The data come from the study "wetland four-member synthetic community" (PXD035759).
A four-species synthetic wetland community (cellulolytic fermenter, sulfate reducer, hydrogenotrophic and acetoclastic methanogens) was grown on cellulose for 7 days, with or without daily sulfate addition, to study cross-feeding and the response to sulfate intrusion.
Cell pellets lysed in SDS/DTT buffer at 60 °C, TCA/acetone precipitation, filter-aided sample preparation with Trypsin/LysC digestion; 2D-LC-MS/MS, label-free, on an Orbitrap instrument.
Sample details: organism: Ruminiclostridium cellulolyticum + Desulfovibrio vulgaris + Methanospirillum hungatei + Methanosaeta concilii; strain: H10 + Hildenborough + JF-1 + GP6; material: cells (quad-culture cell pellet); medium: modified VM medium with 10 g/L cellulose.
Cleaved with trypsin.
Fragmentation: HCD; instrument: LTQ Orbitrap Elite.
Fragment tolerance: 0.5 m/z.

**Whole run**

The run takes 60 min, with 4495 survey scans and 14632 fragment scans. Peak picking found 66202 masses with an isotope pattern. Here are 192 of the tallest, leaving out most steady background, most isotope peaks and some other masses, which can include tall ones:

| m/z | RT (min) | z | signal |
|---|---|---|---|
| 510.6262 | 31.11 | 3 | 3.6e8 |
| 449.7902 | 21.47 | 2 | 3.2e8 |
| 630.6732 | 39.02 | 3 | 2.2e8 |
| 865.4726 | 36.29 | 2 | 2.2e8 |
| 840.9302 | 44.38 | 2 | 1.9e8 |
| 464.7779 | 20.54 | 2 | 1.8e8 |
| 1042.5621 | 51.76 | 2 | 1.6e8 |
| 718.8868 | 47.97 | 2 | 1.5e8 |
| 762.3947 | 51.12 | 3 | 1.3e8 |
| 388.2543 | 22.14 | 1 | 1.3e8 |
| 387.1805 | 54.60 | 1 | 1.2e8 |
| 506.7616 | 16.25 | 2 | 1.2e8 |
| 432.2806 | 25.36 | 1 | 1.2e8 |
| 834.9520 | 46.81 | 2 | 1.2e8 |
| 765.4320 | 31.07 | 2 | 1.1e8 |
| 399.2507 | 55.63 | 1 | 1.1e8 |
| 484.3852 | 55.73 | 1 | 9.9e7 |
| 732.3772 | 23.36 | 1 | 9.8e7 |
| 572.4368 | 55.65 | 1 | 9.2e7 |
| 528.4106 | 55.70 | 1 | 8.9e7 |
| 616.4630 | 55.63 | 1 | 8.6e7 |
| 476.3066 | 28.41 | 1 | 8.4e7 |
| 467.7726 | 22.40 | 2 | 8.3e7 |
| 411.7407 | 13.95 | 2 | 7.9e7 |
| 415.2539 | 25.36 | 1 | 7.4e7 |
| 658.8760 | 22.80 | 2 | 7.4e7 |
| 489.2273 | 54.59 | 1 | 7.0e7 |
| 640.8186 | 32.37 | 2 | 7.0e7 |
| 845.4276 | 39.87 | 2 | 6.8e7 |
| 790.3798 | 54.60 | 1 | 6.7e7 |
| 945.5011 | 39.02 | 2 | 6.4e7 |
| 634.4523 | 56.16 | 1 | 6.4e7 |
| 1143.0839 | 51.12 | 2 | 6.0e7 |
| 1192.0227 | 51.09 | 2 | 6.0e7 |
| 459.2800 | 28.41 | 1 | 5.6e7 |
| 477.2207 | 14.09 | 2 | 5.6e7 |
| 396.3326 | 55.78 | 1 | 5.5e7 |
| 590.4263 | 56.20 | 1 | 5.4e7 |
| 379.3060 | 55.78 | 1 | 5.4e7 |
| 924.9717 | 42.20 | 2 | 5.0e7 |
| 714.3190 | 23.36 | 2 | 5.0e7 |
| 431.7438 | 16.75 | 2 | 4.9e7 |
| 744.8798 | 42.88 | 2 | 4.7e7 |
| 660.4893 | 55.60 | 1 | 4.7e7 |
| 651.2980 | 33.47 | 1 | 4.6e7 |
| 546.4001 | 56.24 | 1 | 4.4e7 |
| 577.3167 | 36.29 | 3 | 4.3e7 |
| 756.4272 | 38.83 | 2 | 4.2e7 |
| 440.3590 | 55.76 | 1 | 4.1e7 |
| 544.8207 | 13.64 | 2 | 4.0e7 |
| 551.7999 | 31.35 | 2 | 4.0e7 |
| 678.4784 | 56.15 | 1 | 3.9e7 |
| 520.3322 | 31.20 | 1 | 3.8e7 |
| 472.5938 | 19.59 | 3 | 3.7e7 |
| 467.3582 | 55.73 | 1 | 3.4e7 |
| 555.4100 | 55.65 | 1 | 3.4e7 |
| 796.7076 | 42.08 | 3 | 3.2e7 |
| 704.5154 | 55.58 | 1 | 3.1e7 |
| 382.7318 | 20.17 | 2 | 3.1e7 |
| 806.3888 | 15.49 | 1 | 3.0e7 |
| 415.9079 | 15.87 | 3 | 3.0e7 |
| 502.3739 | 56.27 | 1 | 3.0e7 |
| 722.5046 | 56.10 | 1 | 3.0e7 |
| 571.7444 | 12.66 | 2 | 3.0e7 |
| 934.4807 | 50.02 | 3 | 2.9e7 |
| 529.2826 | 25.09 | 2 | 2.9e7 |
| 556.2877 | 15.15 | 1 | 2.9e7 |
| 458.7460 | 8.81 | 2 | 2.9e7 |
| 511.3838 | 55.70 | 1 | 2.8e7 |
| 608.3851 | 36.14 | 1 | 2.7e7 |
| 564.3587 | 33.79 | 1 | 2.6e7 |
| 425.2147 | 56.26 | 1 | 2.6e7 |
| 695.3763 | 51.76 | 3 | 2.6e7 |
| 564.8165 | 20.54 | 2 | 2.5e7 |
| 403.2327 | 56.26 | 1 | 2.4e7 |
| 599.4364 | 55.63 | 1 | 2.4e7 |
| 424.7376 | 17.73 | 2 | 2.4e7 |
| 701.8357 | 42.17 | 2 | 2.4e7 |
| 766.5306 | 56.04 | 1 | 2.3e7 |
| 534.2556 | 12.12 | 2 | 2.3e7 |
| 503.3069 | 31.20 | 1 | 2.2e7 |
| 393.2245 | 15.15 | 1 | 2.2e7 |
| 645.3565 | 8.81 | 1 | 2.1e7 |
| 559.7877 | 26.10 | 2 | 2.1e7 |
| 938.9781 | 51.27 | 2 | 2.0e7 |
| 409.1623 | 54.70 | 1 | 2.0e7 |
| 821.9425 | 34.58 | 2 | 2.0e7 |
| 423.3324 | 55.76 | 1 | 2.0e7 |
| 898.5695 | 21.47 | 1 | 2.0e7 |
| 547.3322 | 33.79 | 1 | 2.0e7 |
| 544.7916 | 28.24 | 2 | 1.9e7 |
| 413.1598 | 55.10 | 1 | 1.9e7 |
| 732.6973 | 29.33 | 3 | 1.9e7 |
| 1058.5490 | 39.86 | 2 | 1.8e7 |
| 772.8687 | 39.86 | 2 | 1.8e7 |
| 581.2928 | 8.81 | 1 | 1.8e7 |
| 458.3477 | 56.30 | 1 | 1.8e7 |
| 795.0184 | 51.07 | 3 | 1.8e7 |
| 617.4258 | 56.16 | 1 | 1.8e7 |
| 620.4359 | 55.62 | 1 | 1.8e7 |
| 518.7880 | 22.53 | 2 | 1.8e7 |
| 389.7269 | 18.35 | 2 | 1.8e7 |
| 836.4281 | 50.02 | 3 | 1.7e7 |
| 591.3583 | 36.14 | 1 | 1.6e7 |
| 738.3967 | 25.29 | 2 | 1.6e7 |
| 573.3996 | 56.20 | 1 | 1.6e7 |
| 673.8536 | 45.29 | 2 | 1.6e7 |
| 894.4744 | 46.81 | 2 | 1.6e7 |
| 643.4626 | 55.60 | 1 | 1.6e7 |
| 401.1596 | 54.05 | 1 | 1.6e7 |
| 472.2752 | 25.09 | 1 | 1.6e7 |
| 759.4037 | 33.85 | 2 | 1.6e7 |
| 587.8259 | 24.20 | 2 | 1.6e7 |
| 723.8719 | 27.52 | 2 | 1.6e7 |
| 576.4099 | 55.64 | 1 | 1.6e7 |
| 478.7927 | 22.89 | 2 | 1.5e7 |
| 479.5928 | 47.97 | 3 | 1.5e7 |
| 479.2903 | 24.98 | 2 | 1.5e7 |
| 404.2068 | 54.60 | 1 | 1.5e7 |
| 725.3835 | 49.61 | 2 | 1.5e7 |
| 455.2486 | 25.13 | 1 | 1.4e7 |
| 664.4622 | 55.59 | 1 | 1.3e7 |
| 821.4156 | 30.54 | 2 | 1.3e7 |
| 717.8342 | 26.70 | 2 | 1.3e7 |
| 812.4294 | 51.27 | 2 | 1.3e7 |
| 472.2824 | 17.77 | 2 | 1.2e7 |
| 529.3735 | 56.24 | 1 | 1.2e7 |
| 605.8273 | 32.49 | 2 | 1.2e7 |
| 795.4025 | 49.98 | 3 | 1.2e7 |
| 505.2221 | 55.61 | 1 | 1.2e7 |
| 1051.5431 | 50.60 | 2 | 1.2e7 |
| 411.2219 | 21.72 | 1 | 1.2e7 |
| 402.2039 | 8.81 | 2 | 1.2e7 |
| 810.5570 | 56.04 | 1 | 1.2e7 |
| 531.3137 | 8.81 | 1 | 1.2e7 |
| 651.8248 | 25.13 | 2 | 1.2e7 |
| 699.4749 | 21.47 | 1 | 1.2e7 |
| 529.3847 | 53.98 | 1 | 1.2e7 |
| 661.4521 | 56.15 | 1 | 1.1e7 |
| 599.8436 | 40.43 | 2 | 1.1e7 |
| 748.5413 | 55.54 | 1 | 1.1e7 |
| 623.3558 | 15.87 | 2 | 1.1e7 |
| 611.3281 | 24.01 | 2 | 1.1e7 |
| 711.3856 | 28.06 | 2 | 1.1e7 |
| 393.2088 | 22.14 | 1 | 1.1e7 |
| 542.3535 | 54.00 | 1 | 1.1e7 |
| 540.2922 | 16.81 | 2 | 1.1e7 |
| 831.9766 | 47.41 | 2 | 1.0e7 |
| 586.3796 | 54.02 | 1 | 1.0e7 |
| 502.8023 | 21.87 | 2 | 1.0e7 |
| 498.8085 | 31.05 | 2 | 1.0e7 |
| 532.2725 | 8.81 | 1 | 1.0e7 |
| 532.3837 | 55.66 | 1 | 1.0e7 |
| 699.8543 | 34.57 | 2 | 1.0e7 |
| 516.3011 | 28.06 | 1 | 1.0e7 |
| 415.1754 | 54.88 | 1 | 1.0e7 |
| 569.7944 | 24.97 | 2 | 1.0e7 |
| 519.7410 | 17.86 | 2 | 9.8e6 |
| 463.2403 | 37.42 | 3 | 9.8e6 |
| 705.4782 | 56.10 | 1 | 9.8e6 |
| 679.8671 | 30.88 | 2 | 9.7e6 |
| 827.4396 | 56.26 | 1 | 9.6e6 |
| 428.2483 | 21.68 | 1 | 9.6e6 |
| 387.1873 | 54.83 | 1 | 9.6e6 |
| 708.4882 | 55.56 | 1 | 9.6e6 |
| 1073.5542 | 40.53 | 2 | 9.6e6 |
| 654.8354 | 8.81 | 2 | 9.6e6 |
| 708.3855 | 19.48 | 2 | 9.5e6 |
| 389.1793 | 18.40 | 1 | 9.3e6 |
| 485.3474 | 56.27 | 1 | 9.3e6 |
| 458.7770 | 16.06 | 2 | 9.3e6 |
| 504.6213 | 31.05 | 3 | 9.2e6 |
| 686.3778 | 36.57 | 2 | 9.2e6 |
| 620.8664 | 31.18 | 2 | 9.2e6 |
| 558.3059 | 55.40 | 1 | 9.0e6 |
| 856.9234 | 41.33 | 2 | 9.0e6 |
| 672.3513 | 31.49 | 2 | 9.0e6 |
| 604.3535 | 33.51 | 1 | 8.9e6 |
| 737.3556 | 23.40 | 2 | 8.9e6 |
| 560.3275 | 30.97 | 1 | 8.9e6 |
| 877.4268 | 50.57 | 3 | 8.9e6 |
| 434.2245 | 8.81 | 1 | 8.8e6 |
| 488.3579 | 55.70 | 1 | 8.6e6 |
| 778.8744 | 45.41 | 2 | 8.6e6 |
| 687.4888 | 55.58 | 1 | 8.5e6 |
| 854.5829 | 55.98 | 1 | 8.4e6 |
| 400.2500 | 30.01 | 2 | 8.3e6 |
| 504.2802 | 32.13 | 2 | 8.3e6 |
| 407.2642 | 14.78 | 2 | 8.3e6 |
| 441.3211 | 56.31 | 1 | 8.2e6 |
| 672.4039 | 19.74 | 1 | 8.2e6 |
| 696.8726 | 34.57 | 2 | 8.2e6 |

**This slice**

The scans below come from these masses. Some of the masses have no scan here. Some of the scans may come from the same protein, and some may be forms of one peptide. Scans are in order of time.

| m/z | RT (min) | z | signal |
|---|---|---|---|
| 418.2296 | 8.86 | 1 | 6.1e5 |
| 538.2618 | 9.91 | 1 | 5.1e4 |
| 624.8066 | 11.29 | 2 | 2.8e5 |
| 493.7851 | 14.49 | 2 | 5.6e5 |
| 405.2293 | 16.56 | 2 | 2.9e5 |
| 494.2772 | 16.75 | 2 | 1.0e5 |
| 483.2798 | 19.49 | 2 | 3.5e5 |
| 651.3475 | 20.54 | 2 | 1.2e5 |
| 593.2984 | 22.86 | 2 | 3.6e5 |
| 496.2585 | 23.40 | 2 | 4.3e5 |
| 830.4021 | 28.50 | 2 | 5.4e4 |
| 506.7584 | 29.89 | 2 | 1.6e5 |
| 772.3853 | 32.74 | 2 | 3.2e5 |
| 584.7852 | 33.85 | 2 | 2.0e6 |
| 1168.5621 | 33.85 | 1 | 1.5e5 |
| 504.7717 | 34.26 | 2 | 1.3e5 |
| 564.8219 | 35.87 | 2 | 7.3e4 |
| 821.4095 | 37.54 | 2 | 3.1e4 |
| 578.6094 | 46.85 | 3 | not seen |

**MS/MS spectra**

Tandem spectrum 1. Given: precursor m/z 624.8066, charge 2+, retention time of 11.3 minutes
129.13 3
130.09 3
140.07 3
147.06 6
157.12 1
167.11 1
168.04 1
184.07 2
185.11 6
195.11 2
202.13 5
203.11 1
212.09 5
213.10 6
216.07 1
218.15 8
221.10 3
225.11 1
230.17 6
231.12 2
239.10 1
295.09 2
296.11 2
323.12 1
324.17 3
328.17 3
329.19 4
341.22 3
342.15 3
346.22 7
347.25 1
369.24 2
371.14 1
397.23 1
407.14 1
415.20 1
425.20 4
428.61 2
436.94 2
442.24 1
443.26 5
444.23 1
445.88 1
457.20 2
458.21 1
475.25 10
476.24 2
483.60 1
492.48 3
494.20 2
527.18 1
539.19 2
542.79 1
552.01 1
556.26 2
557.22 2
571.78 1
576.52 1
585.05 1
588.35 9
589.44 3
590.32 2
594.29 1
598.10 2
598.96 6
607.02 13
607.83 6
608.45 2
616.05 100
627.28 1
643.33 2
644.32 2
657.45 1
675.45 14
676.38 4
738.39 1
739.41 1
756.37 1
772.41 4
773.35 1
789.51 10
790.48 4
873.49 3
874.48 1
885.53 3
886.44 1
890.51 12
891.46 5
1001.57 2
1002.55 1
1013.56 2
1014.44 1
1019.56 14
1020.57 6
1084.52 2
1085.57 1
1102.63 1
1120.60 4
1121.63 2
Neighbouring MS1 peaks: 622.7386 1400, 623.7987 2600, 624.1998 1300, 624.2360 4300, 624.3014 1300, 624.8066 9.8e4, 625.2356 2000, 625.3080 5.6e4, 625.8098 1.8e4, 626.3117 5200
Explained peaks:
147.06 → y1 +K
218.15 → y2 +A
346.22 → y3 +Q
475.25 → y4 +E
588.35 → y5 +L
675.45 → y6 +S
789.51 → y7 +N
890.51 → y8 +T
1019.56 → y9 +E
1120.60 → y10 +T
230.17 → b2 +QT
129.13 → y1-H2O
328.17 → y3-H2O
772.41 → y7-NH3
873.49 → y8-NH3
212.09 → b2-H2O
213.10 → b2-NH3
341.22 → b3-H2O
342.15 → b3-NH3
443.26 → b4-NH3
644.32 → b6-NH3
885.53 → b8-H2O
202.13 → a2
616.05 → precursor-H2O++
444.23 → b4-NH3 isotope
476.24 → y4 isotope
589.44 → y5 isotope
676.38 → y6 isotope
773.35 → y7-NH3 isotope
790.48 → y7 isotope
874.48 → y8-NH3 isotope
891.46 → y8 isotope
1020.57 → y9 isotope
1121.63 → y10 isotope
Ranked matches:
#1 QTETNSLEQAK, probability 99%
From: Uncharacterized protein (Ccel_0183, B8I4L7)

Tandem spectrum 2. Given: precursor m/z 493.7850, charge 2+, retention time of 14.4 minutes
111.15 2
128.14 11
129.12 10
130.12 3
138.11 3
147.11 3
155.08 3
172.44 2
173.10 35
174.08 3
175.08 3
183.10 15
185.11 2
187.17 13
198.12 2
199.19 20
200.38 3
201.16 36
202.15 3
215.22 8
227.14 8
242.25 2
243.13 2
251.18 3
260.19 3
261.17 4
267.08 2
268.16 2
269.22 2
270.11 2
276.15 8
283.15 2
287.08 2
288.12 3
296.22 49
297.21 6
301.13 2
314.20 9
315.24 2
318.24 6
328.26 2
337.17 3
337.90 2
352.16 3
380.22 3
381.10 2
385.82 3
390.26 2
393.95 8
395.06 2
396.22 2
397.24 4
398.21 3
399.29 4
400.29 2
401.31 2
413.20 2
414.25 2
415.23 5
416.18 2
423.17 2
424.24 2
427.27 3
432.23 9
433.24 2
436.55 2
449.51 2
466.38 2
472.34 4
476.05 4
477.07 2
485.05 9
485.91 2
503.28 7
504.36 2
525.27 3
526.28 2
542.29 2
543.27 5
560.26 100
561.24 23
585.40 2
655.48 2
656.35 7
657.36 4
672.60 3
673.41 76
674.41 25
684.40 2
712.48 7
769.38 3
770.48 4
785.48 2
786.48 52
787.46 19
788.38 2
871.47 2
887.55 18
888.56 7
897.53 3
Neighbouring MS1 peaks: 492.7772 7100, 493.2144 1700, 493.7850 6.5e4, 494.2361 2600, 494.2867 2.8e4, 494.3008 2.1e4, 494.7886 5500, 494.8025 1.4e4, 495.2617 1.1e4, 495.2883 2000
Explained peaks:
147.11 → y1 +K
261.17 → y2 +N
318.24 → y3 +G
432.23 → y4 +N
503.28 → y5 +A
560.26 → y6 +G
673.41 → y7 +I
786.48 → y8 +I
887.55 → y9 +T
201.16 → b2 +VT
314.20 → b3 +I
427.27 → b4 +I
414.25 → y4-H2O
415.23 → y4-NH3
543.27 → y6-NH3
656.35 → y7-NH3
183.10 → b2-H2O
296.22 → b3-H2O
173.10 → a2
399.29 → a4
485.05 → precursor-H2O++
416.18 → y4-NH3 isotope
433.24 → y4 isotope
504.36 → y5 isotope
561.24 → y6 isotope
657.36 → y7-NH3 isotope
674.41 → y7 isotope
787.46 → y8 isotope
888.56 → y9 isotope
Ranked matches:
#1 VTIIGANGNK, probability 99%
From: SpoIID/LytB domain protein (Ccel_0527, B8I6L7)

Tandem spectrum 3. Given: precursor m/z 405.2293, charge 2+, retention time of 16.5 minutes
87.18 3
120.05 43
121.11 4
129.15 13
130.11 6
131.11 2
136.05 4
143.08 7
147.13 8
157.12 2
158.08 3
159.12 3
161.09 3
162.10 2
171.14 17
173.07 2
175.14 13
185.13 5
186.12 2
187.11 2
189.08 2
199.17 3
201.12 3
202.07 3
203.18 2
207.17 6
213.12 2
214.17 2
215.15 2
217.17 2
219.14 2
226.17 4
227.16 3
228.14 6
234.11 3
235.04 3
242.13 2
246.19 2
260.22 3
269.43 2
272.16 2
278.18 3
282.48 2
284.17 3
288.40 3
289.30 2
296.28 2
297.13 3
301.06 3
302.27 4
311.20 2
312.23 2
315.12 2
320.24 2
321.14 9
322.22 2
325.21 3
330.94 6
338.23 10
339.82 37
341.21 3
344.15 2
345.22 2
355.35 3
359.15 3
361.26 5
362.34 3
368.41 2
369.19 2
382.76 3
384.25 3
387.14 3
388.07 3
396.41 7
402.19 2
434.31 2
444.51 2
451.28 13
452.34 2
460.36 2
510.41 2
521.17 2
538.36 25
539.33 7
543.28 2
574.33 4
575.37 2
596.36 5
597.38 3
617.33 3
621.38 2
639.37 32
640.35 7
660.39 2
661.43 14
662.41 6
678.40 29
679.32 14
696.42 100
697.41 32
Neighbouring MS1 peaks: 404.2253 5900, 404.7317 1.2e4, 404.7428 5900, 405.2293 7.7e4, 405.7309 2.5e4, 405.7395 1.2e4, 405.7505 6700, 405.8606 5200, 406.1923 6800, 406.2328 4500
Explained peaks:
175.14 → y1 +R
338.23 → y2 +Y
451.28 → y3 +L
538.36 → y4 +S
639.37 → y5 +T
696.42 → y6 +G
171.14 → b2 +IG
272.16 → b3 +T
359.15 → b4 +S
158.08 → y1-NH3
321.14 → y2-NH3
434.31 → y3-NH3
678.40 → y6-H2O
339.82 → y6-H2O++
341.21 → b4-H2O
617.33 → b6-H2O
136.05 → imm. Y
452.34 → y3 isotope
539.33 → y4 isotope
640.35 → y5 isotope
697.41 → y6 isotope
Ranked matches:
#1 IGTSLYR, probability 99%
From: SpoIID/LytB domain protein (Ccel_0527, B8I6L7)

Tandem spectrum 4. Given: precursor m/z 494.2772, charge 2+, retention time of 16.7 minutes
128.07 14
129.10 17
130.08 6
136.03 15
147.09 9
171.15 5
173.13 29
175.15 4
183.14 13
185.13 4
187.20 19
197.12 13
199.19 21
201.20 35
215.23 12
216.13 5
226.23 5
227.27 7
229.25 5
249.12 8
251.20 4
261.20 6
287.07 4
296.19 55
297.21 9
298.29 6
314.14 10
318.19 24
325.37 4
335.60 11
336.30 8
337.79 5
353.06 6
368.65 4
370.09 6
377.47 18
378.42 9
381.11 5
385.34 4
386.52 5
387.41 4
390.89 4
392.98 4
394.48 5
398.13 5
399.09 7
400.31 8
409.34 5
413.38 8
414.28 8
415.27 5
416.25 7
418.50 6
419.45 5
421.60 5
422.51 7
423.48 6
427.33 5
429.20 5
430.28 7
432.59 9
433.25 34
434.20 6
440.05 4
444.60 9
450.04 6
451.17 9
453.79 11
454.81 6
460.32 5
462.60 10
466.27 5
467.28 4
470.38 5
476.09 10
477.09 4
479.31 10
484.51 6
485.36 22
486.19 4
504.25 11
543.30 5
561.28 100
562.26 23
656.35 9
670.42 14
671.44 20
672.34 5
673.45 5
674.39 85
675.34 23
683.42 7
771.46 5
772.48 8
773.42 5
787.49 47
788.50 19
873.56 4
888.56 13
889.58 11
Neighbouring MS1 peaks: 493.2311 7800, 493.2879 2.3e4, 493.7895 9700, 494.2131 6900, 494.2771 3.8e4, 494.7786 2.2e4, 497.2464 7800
Compared with scan 2, the neutral mass is about 0.98 Da heavier. Recurring here: that scan's b2, b3, b4, y1, y2 and y3.
Explained peaks:
147.09 → y1 +K
261.20 → y2 +N
318.19 → y3 +G
433.25 → y4 +N[Deamidated]
504.25 → y5 +A
561.28 → y6 +G
674.39 → y7 +I
787.49 → y8 +I
888.56 → y9 +T
201.20 → b2 +VT
314.14 → b3 +I
427.33 → b4 +I
670.42 → b7 +GAN[Deamidated]
129.10 → y1-H2O
416.25 → y4-NH3
183.14 → b2-H2O
296.19 → b3-H2O
409.34 → b4-H2O
466.27 → b5-H2O
173.13 → a2
485.36 → precursor-H2O++
434.20 → y4 isotope
562.26 → y6 isotope
675.34 → y7 isotope
788.50 → y8 isotope
Ranked matches:
#1 VTIIGAN[Deamidated]GNK, probability 98%
From: SpoIID/LytB domain protein (Ccel_0527, B8I6L7)

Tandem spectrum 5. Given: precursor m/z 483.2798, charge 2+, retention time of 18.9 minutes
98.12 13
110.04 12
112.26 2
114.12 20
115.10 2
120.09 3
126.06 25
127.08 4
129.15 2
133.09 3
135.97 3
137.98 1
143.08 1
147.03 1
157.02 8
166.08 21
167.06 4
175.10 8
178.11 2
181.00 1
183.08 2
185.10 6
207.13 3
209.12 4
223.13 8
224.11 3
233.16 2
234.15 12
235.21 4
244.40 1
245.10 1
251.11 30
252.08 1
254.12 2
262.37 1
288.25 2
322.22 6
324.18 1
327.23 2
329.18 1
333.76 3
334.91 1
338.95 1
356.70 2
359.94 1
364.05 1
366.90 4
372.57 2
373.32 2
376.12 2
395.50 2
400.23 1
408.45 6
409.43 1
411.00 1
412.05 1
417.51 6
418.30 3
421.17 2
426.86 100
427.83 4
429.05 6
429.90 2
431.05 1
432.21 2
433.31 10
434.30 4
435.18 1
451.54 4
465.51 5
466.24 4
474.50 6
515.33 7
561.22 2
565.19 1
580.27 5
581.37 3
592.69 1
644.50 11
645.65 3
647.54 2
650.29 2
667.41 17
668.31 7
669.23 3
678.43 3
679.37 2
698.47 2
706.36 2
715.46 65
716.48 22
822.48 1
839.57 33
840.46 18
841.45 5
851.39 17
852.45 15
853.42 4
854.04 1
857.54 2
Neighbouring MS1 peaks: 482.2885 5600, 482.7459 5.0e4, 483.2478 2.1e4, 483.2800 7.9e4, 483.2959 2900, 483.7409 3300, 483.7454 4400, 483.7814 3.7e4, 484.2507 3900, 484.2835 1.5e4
Explained peaks:
175.10 → y1 +R
288.25 → y2 +L
515.33 → y4 +NI
644.50 → y5 +E
715.46 → y6 +A
852.45 → y7 +H
426.86 → y7++
251.11 → b2 +IH
322.22 → b3 +A
678.43 → b6 +ENI
157.02 → y1-H2O
234.15 → b2-NH3
433.31 → b4-H2O
223.13 → a2
110.04 → imm. H
645.65 → y5 isotope
679.37 → b6 isotope
716.48 → y6 isotope
853.42 → y7 isotope
Ranked matches:
#1 IHAENILR, probability 99%
From: ATP-dependent Clp protease proteolytic subunit (clpP, B8I8F5)

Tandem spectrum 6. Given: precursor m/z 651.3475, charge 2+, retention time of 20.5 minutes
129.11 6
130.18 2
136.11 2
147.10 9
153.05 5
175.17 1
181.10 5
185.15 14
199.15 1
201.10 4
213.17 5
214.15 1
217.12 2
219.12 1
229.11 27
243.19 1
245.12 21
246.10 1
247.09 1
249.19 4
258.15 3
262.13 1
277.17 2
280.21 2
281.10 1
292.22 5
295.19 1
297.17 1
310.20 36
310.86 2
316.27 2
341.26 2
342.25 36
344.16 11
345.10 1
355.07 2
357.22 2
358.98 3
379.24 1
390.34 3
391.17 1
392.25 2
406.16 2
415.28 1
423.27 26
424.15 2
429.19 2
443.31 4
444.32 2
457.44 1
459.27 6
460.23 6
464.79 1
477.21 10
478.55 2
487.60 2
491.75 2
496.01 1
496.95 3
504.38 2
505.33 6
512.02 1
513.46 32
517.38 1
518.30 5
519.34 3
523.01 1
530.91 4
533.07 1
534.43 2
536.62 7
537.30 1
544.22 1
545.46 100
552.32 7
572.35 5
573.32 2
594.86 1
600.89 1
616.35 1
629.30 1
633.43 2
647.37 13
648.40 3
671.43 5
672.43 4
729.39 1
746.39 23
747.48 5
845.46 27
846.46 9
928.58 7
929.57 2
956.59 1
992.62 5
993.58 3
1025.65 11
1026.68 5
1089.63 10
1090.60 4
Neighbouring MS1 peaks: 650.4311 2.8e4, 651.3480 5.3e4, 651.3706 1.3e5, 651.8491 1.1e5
Explained peaks:
390.34 → y3 +TNR
518.30 → y4 +Q
647.37 → y5 +E
746.39 → y6 +V
845.46 → y7 +V
423.27 → y7++
992.62 → y8 +M[Oxidation]
496.95 → y8++
1089.63 → y9 +P
545.46 → y9++
213.17 → b2 +LV
310.20 → b3 +P
292.22 → b3-H2O
185.15 → a2
429.19 → a4
519.34 → y4 isotope
648.40 → y5 isotope
747.48 → y6 isotope
846.46 → y7 isotope
993.58 → y8 isotope
1090.60 → y9 isotope
Ranked matches:
#1 LVPM[Oxidation]VVEQTNR, probability 99%
From: ATP-dependent Clp protease proteolytic subunit (clpP, B8I8F5)

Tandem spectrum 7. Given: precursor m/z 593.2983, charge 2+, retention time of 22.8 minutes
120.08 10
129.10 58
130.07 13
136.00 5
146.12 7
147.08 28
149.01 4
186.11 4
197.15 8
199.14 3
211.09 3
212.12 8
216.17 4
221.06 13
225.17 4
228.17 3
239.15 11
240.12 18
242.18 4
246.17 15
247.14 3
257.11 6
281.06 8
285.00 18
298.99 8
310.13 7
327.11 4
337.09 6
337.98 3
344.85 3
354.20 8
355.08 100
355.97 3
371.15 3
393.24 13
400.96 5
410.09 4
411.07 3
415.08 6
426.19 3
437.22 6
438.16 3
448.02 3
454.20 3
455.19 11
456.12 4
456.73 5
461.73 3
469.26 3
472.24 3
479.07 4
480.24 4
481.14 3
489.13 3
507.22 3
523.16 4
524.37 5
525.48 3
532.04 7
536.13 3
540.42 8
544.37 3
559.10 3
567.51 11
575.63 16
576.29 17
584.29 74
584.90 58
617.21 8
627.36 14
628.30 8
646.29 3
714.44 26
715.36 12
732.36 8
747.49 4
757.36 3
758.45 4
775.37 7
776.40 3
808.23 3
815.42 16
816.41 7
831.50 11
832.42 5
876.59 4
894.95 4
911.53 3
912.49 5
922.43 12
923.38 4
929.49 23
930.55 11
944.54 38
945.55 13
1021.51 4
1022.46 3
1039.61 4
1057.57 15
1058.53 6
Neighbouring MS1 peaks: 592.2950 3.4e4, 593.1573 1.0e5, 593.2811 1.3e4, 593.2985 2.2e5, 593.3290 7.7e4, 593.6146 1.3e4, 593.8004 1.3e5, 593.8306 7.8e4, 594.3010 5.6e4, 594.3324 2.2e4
Explained peaks:
147.08 → y1 +K
246.17 → y2 +V
393.24 → y3 +F
540.42 → y4 +F
627.36 → y5 +S
714.44 → y6 +S
815.42 → y7 +T
929.49 → y8 +N
1057.57 → y9 +Q
257.11 → b2 +QQ
371.15 → b3 +N
472.24 → b4 +T
646.29 → b6 +SS
129.10 → y1-H2O
228.17 → y2-H2O
911.53 → y8-H2O
239.15 → b2-H2O
240.12 → b2-NH3
354.20 → b3-NH3
454.20 → b4-H2O
455.19 → b4-NH3
775.37 → b7-H2O
922.43 → b8-H2O
1021.51 → b9-H2O
584.29 → precursor-H2O++
120.08 → imm. F
456.12 → b4-NH3 isotope
715.36 → y6 isotope
816.41 → y7 isotope
930.55 → y8 isotope
1058.53 → y9 isotope
Ranked matches:
#1 QQNTSSFFVK, probability 99%
From: Uncharacterized protein (Ccel_0183, B8I4L7)

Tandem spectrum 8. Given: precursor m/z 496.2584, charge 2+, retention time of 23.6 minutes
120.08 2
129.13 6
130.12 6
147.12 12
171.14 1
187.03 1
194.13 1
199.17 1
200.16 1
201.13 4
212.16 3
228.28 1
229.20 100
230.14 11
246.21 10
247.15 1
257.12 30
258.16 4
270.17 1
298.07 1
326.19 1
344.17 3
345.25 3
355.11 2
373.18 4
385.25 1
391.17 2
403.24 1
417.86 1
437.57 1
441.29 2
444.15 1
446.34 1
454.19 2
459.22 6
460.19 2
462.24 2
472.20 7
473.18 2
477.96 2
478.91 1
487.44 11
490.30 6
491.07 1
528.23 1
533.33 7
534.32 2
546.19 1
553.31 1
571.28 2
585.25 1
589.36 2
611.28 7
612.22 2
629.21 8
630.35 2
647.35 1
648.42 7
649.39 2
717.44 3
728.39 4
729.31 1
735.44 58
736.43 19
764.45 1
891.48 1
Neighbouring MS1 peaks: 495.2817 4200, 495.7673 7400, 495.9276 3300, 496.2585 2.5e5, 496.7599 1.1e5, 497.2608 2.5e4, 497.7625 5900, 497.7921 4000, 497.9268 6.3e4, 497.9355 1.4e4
Explained peaks: nothing assigned
Ranked matches: none found

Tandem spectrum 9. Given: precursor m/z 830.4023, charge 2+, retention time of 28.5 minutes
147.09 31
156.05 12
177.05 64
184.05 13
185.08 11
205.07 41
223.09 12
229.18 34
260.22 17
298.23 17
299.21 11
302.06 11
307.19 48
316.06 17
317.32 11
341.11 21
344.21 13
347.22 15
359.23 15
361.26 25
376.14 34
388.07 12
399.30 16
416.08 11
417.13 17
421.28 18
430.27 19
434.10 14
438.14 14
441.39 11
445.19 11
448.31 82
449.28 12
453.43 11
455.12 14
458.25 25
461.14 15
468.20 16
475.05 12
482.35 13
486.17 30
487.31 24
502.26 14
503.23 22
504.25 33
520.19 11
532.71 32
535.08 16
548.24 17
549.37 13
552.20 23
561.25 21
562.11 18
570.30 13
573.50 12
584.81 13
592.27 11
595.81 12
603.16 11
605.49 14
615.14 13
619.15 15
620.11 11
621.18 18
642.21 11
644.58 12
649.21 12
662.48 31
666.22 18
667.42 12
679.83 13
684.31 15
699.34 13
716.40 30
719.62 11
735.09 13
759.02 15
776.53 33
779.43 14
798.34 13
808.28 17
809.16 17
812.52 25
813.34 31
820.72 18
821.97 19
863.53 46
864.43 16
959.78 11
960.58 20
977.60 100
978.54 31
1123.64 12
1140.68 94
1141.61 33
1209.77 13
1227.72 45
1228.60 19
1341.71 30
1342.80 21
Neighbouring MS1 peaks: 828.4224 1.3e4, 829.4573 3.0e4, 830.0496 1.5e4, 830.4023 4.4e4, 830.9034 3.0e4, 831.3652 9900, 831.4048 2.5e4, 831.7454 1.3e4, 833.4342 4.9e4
Explained peaks:
147.09 → y1 +K
260.22 → y2 +L
361.26 → y3 +T
448.31 → y4 +S
662.48 → y6 +TI
776.53 → y7 +N
863.53 → y8 +S
977.60 → y9 +N
1140.68 → y10 +Y
1227.72 → y11 +S
1341.71 → y12 +N
205.07 → b2 +GF
520.19 → b5 +NNS
430.27 → y4-H2O
960.58 → y9-NH3
1123.64 → y10-NH3
302.06 → b3-NH3
502.26 → b5-H2O
503.23 → b5-NH3
666.22 → b6-NH3
779.43 → b7-H2O
177.05 → a2
449.28 → y4 isotope
864.43 → y8 isotope
978.54 → y9 isotope
1141.61 → y10 isotope
1228.60 → y11 isotope
1342.80 → y12 isotope
Ranked matches:
#1 GFNNSYNSNTISTLK, probability 99%
From: Uncharacterized protein (Ccel_0183, B8I4L7)

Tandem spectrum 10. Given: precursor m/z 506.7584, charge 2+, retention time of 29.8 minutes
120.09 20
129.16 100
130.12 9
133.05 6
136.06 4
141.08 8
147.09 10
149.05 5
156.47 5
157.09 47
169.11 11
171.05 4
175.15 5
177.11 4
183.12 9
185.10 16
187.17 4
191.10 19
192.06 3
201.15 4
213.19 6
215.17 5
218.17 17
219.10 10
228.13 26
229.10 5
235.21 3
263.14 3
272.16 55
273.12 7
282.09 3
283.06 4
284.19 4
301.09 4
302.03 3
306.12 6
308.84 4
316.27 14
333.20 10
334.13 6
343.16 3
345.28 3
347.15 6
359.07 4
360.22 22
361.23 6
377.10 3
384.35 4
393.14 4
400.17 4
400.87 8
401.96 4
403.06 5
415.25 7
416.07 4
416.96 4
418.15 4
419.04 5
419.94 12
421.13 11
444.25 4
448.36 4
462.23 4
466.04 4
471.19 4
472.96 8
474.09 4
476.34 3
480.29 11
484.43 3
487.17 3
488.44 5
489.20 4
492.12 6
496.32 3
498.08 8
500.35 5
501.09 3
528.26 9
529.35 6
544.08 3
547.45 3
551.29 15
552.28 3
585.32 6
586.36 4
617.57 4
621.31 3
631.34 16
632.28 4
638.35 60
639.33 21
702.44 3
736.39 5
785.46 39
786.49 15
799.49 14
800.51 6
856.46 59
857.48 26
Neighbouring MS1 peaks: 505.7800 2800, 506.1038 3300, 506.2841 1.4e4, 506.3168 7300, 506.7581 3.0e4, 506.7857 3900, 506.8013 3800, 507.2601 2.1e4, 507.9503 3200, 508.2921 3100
Explained peaks:
147.09 → y1 +K
218.17 → y2 +A
333.20 → y3 +D
480.29 → y4 +F
551.29 → y5 +A
638.35 → y6 +S
785.46 → y7 +F
856.46 → y8 +A
157.09 → b2 +GV
228.13 → b3 +A
201.15 → y2-NH3
621.31 → y6-NH3
444.25 → b5-H2O
129.16 → a2
120.09 → imm. F
552.28 → y5 isotope
639.33 → y6 isotope
786.49 → y7 isotope
857.48 → y8 isotope
Ranked matches:
#1 GVAFSAFDAK, probability 99%
From: SpoIID/LytB domain protein (Ccel_0527, B8I6L7)

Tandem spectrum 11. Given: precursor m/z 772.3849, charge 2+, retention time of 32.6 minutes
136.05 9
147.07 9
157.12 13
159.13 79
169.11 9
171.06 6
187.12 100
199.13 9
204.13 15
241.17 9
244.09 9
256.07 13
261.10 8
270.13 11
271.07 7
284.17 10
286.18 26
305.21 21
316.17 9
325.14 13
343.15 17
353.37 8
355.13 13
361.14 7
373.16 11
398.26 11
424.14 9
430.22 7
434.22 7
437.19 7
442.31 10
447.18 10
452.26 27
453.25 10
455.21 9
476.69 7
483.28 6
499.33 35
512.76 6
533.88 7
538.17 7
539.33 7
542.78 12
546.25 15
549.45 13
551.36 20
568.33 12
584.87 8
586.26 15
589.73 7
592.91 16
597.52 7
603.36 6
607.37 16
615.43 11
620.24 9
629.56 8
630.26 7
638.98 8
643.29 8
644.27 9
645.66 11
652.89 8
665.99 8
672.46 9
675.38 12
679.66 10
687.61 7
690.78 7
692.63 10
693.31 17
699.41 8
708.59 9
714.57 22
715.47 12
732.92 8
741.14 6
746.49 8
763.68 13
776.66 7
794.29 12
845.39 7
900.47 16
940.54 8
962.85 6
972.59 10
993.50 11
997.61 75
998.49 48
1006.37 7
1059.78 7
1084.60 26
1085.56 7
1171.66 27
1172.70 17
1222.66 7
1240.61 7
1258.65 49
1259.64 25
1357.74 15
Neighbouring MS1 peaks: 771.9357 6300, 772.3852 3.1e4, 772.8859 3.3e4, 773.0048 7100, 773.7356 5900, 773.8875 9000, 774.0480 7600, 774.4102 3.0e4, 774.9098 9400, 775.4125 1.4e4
Explained peaks:
147.07 → y1 +K
204.13 → y2 +G
305.21 → y3 +T
452.26 → y4 +F
551.36 → y5 +V
900.47 → y8 +GEY
997.61 → y9 +P
499.33 → y9++
1084.60 → y10 +S
542.78 → y10++
1171.66 → y11 +S
1258.65 → y12 +S
1357.74 → y13 +V
679.66 → y13++
187.12 → b2 +SV
286.18 → b3 +V
373.16 → b4 +S
644.27 → b7 +SSP
993.50 → b10 +GEY
434.22 → y4-H2O
533.88 → y10-H2O++
1240.61 → y12-H2O
169.11 → b2-H2O
442.31 → b5-H2O
159.13 → a2
763.68 → precursor-H2O++
136.05 → imm. Y
453.25 → y4 isotope
998.49 → y9 isotope
1085.56 → y10 isotope
1172.70 → y11 isotope
1259.64 → y12 isotope
Ranked matches:
#1 SVVSSSPGEYVFTGK, probability 99%
From: SpoIID/LytB domain protein (Ccel_0527, B8I6L7)

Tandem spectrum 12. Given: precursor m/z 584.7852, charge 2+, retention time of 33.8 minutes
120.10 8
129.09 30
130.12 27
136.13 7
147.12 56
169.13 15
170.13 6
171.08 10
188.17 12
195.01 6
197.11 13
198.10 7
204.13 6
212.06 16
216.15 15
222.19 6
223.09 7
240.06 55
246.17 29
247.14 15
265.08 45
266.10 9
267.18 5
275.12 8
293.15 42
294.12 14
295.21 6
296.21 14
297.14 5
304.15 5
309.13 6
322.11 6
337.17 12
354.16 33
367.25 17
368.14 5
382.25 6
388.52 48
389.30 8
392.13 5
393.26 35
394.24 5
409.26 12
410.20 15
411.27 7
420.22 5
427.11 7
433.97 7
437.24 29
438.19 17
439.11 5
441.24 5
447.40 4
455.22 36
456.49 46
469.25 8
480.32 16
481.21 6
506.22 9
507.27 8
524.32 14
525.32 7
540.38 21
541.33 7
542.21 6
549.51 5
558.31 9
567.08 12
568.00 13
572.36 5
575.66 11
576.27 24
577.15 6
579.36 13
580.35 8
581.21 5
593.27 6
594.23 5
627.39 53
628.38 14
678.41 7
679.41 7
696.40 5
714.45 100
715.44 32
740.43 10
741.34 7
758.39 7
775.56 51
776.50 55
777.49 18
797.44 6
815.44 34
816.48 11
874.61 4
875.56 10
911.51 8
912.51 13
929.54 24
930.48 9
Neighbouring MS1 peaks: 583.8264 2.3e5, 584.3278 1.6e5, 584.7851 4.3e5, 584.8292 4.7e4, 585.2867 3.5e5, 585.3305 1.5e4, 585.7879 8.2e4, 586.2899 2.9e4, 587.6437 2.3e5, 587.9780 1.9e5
Relative to scan 7, this peptide measures about 17.03 Da lighter. Shared peaks include scan 7's y1, y2, y3, y4, y5, y6, y7 and y8. Moved by the same mass: scan 7's b2 to 240.06, b3 to 354.16, b4 to 455.22.
Explained peaks:
147.12 → y1 +K
246.17 → y2 +V
393.26 → y3 +F
540.38 → y4 +F
627.39 → y5 +S
714.45 → y6 +S
815.44 → y7 +T
929.54 → y8 +N
240.06 → b2 +[Gln->pyro-Glu]-QQ
354.16 → b3 +N
455.22 → b4 +T
542.21 → b5 +S
129.09 → y1-H2O
696.40 → y6-H2O
797.44 → y7-H2O
911.51 → y8-H2O
912.51 → y8-NH3
222.19 → b2-H2O
223.09 → b2-NH3
337.17 → b3-NH3
437.24 → b4-H2O
524.32 → b5-H2O
758.39 → b7-H2O
212.06 → a2
575.66 → precursor-H2O++
120.10 → imm. F
394.24 → y3 isotope
541.33 → y4 isotope
628.38 → y5 isotope
715.44 → y6 isotope
816.48 → y7 isotope
930.48 → y8 isotope
Ranked matches:
#1 [Gln->pyro-Glu]-QQNTSSFFVK, probability 99%
From: Uncharacterized protein (Ccel_0183, B8I4L7)

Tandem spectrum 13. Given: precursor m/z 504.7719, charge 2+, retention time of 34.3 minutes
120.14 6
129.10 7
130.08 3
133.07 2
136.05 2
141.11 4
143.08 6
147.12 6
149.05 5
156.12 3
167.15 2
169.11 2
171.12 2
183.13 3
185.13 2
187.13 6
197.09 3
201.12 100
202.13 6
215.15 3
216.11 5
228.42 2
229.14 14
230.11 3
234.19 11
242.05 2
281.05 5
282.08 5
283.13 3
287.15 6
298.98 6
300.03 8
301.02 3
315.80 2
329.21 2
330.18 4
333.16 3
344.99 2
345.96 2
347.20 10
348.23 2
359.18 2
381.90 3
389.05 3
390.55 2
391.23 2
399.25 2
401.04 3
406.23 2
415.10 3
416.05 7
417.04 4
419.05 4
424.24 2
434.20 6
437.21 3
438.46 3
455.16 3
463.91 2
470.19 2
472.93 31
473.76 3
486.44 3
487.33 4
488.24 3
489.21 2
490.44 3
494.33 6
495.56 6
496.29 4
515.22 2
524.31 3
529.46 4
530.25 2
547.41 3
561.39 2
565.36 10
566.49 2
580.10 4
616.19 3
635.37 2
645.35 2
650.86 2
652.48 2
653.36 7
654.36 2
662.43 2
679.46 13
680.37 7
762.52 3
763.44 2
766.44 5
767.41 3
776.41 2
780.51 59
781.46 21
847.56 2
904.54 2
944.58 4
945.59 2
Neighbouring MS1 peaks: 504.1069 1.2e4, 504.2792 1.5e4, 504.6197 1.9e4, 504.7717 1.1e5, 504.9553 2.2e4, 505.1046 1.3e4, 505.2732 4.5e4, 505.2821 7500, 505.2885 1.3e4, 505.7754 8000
Explained peaks:
147.12 → y1 +K
234.19 → y2 +S
347.20 → y3 +L
494.33 → y4 +F
565.36 → y5 +A
679.46 → y6 +N
780.51 → y7 +T
229.14 → b2 +DI
330.18 → b3 +T
129.10 → y1-H2O
547.41 → y5-H2O
762.52 → y7-H2O
201.12 → a2
120.14 → imm. F
566.49 → y5 isotope
680.37 → y6 isotope
781.46 → y7 isotope
Ranked matches:
#1 DITNAFLSK, probability 99%
From: Transcriptional regulator, AsnC family (Ccel_1963, B8I3G8)

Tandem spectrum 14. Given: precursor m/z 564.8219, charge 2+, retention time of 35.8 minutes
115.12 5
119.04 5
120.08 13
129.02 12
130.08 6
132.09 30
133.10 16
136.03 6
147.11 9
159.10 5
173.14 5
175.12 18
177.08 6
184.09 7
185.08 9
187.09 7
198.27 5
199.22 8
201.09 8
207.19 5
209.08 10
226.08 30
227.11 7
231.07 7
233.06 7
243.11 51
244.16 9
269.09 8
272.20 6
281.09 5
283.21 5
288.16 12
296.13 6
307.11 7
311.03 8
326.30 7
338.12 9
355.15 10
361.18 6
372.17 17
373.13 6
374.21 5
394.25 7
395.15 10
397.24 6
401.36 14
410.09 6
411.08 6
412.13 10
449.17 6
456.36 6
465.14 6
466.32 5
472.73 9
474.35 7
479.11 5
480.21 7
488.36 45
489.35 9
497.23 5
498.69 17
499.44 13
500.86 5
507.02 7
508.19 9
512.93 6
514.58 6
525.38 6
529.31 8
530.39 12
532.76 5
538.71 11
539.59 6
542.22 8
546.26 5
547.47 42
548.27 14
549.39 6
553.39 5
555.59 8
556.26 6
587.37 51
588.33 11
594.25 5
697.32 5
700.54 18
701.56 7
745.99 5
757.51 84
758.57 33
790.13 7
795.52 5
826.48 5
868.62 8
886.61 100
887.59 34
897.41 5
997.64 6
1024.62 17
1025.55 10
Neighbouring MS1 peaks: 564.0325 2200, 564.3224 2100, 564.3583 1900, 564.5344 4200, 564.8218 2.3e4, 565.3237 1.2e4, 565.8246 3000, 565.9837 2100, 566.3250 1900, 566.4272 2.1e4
Explained peaks:
175.12 → y1 +R
288.16 → y2 +I
401.36 → y3 +L
488.36 → y4 +S
587.37 → y5 +V
700.54 → y6 +L
757.51 → y7 +G
886.61 → y8 +E
243.11 → b2 +NQ
372.17 → b3 +E
542.22 → b5 +GL
868.62 → y8-H2O
997.64 → y9-NH3
226.08 → b2-NH3
355.15 → b3-NH3
412.13 → b4-NH3
489.35 → y4 isotope
588.33 → y5 isotope
701.56 → y6 isotope
758.57 → y7 isotope
887.59 → y8 isotope
Ranked matches:
#1 NQEGLVSLIR, probability 99%
From: Uncharacterized protein (Ccel_3155, B8I0C0)

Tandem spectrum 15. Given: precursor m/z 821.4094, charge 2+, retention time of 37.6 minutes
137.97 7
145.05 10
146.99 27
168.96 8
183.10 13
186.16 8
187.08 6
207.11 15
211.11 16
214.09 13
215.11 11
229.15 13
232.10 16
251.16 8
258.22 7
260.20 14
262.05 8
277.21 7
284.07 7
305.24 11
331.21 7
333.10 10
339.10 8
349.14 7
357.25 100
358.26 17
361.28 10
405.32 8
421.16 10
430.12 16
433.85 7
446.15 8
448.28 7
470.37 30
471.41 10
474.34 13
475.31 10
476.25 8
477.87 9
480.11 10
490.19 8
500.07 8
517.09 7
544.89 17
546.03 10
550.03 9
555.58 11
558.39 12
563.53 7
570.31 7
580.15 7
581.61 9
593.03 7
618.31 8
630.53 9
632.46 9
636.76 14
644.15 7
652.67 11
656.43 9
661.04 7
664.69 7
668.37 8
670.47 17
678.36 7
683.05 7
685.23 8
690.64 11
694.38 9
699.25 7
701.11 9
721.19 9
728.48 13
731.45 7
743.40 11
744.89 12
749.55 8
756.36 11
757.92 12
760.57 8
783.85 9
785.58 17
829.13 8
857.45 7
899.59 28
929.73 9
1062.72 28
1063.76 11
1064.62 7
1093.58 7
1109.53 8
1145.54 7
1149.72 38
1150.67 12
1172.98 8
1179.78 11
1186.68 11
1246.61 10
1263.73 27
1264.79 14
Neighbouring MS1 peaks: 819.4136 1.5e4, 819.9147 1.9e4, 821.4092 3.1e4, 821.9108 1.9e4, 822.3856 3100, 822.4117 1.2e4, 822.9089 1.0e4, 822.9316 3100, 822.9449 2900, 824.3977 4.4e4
Explained peaks:
260.20 → y2 +IK
357.25 → y3 +P
470.37 → y4 +L
670.47 → y6 +TV
785.58 → y7 +D
899.59 → y8 +N
1062.72 → y9 +Y
1149.72 → y10 +S
1263.73 → y11 +N
632.46 → y11++
749.55 → y13++ +SF
145.05 → b2 +SG
232.10 → b3 +S
580.15 → b6 +FNS
743.40 → b7 +Y
857.45 → b8 +N
214.09 → b3-H2O
361.28 → b4-H2O
358.26 → y3 isotope
471.41 → y4 isotope
1063.76 → y9 isotope
1150.67 → y10 isotope
1264.79 → y11 isotope
Ranked matches:
#1 SGSFNSYNDTVLPIK, probability 99%
From: SpoIID/LytB domain protein (Ccel_0527, B8I6L7)

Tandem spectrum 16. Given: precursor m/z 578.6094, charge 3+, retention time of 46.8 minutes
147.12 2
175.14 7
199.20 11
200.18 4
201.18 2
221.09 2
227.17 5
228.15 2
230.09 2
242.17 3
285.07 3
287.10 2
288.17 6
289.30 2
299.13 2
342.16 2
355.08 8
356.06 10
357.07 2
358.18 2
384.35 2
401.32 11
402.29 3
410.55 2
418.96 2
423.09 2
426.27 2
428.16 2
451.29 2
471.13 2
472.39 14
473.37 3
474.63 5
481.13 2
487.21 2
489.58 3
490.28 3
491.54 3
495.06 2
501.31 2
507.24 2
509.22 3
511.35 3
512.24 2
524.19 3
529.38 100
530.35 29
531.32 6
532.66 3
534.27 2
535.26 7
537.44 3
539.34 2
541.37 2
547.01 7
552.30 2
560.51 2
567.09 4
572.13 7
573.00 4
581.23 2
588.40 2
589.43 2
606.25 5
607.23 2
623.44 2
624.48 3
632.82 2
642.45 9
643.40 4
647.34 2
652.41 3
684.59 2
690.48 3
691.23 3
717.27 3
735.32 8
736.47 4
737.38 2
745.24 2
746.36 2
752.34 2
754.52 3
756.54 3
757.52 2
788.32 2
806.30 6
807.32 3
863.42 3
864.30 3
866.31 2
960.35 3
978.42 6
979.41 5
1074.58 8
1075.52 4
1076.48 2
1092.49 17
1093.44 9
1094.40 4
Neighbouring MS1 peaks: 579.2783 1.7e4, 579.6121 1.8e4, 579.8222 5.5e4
Explained peaks: nothing assigned
Ranked matches: no peptide assigned

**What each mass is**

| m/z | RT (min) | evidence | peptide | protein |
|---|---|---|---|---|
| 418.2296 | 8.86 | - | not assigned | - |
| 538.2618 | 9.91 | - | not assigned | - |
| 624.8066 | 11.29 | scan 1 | QTETNSLEQAK | Uncharacterized protein (B8I4L7) |
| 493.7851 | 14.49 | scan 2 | VTIIGANGNK | SpoIID/LytB domain protein (B8I6L7) |
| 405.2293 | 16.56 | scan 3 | IGTSLYR | SpoIID/LytB domain protein (B8I6L7) |
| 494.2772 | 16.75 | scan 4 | VTIIGAN[Deamidated]GNK | SpoIID/LytB domain protein (B8I6L7) |
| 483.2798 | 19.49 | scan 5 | IHAENILR | clpP |
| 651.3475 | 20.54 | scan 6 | LVPM[Oxidation]VVEQTNR | clpP |
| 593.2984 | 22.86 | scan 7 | QQNTSSFFVK | Uncharacterized protein (B8I4L7) |
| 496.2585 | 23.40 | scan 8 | not assigned | - |
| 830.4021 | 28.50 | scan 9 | GFNNSYNSNTISTLK | Uncharacterized protein (B8I4L7) |
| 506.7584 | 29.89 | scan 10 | GVAFSAFDAK | SpoIID/LytB domain protein (B8I6L7) |
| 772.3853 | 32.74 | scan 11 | SVVSSSPGEYVFTGK | SpoIID/LytB domain protein (B8I6L7) |
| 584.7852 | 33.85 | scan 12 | [Gln->pyro-Glu]-QQNTSSFFVK | Uncharacterized protein (B8I4L7) |
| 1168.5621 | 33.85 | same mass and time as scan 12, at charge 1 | [Gln->pyro-Glu]-QQNTSSFFVK | Uncharacterized protein (B8I4L7) |
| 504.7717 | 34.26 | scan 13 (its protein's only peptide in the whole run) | DITNAFLSK | Transcriptional regulator, AsnC family (B8I3G8) (rests on one peptide) |
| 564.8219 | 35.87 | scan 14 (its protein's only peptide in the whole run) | NQEGLVSLIR | Uncharacterized protein (B8I0C0) (rests on one peptide) |
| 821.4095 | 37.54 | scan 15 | SGSFNSYNDTVLPIK | SpoIID/LytB domain protein (B8I6L7) |
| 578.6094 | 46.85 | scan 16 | not assigned | - |

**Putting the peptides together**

- Scans 1, 7, 9 and 12: 3 peptides of Uncharacterized protein (Ccel_0183, B8I4L7). These scans cover residues 29-39, 138-152 and 196-205 of its 334 residues.
- Scans 2, 3, 4, 10, 11 and 15: 5 peptides of SpoIID/LytB domain protein (Ccel_0527, B8I6L7). These scans cover residues 54-63, 113-127, 219-225 and 482-506 of its 546 residues.
- Scans 5 and 6: 2 peptides of ATP-dependent Clp protease proteolytic subunit (clpP, B8I8F5). These scans cover residues 3-13 and 138-145 of its 194 residues.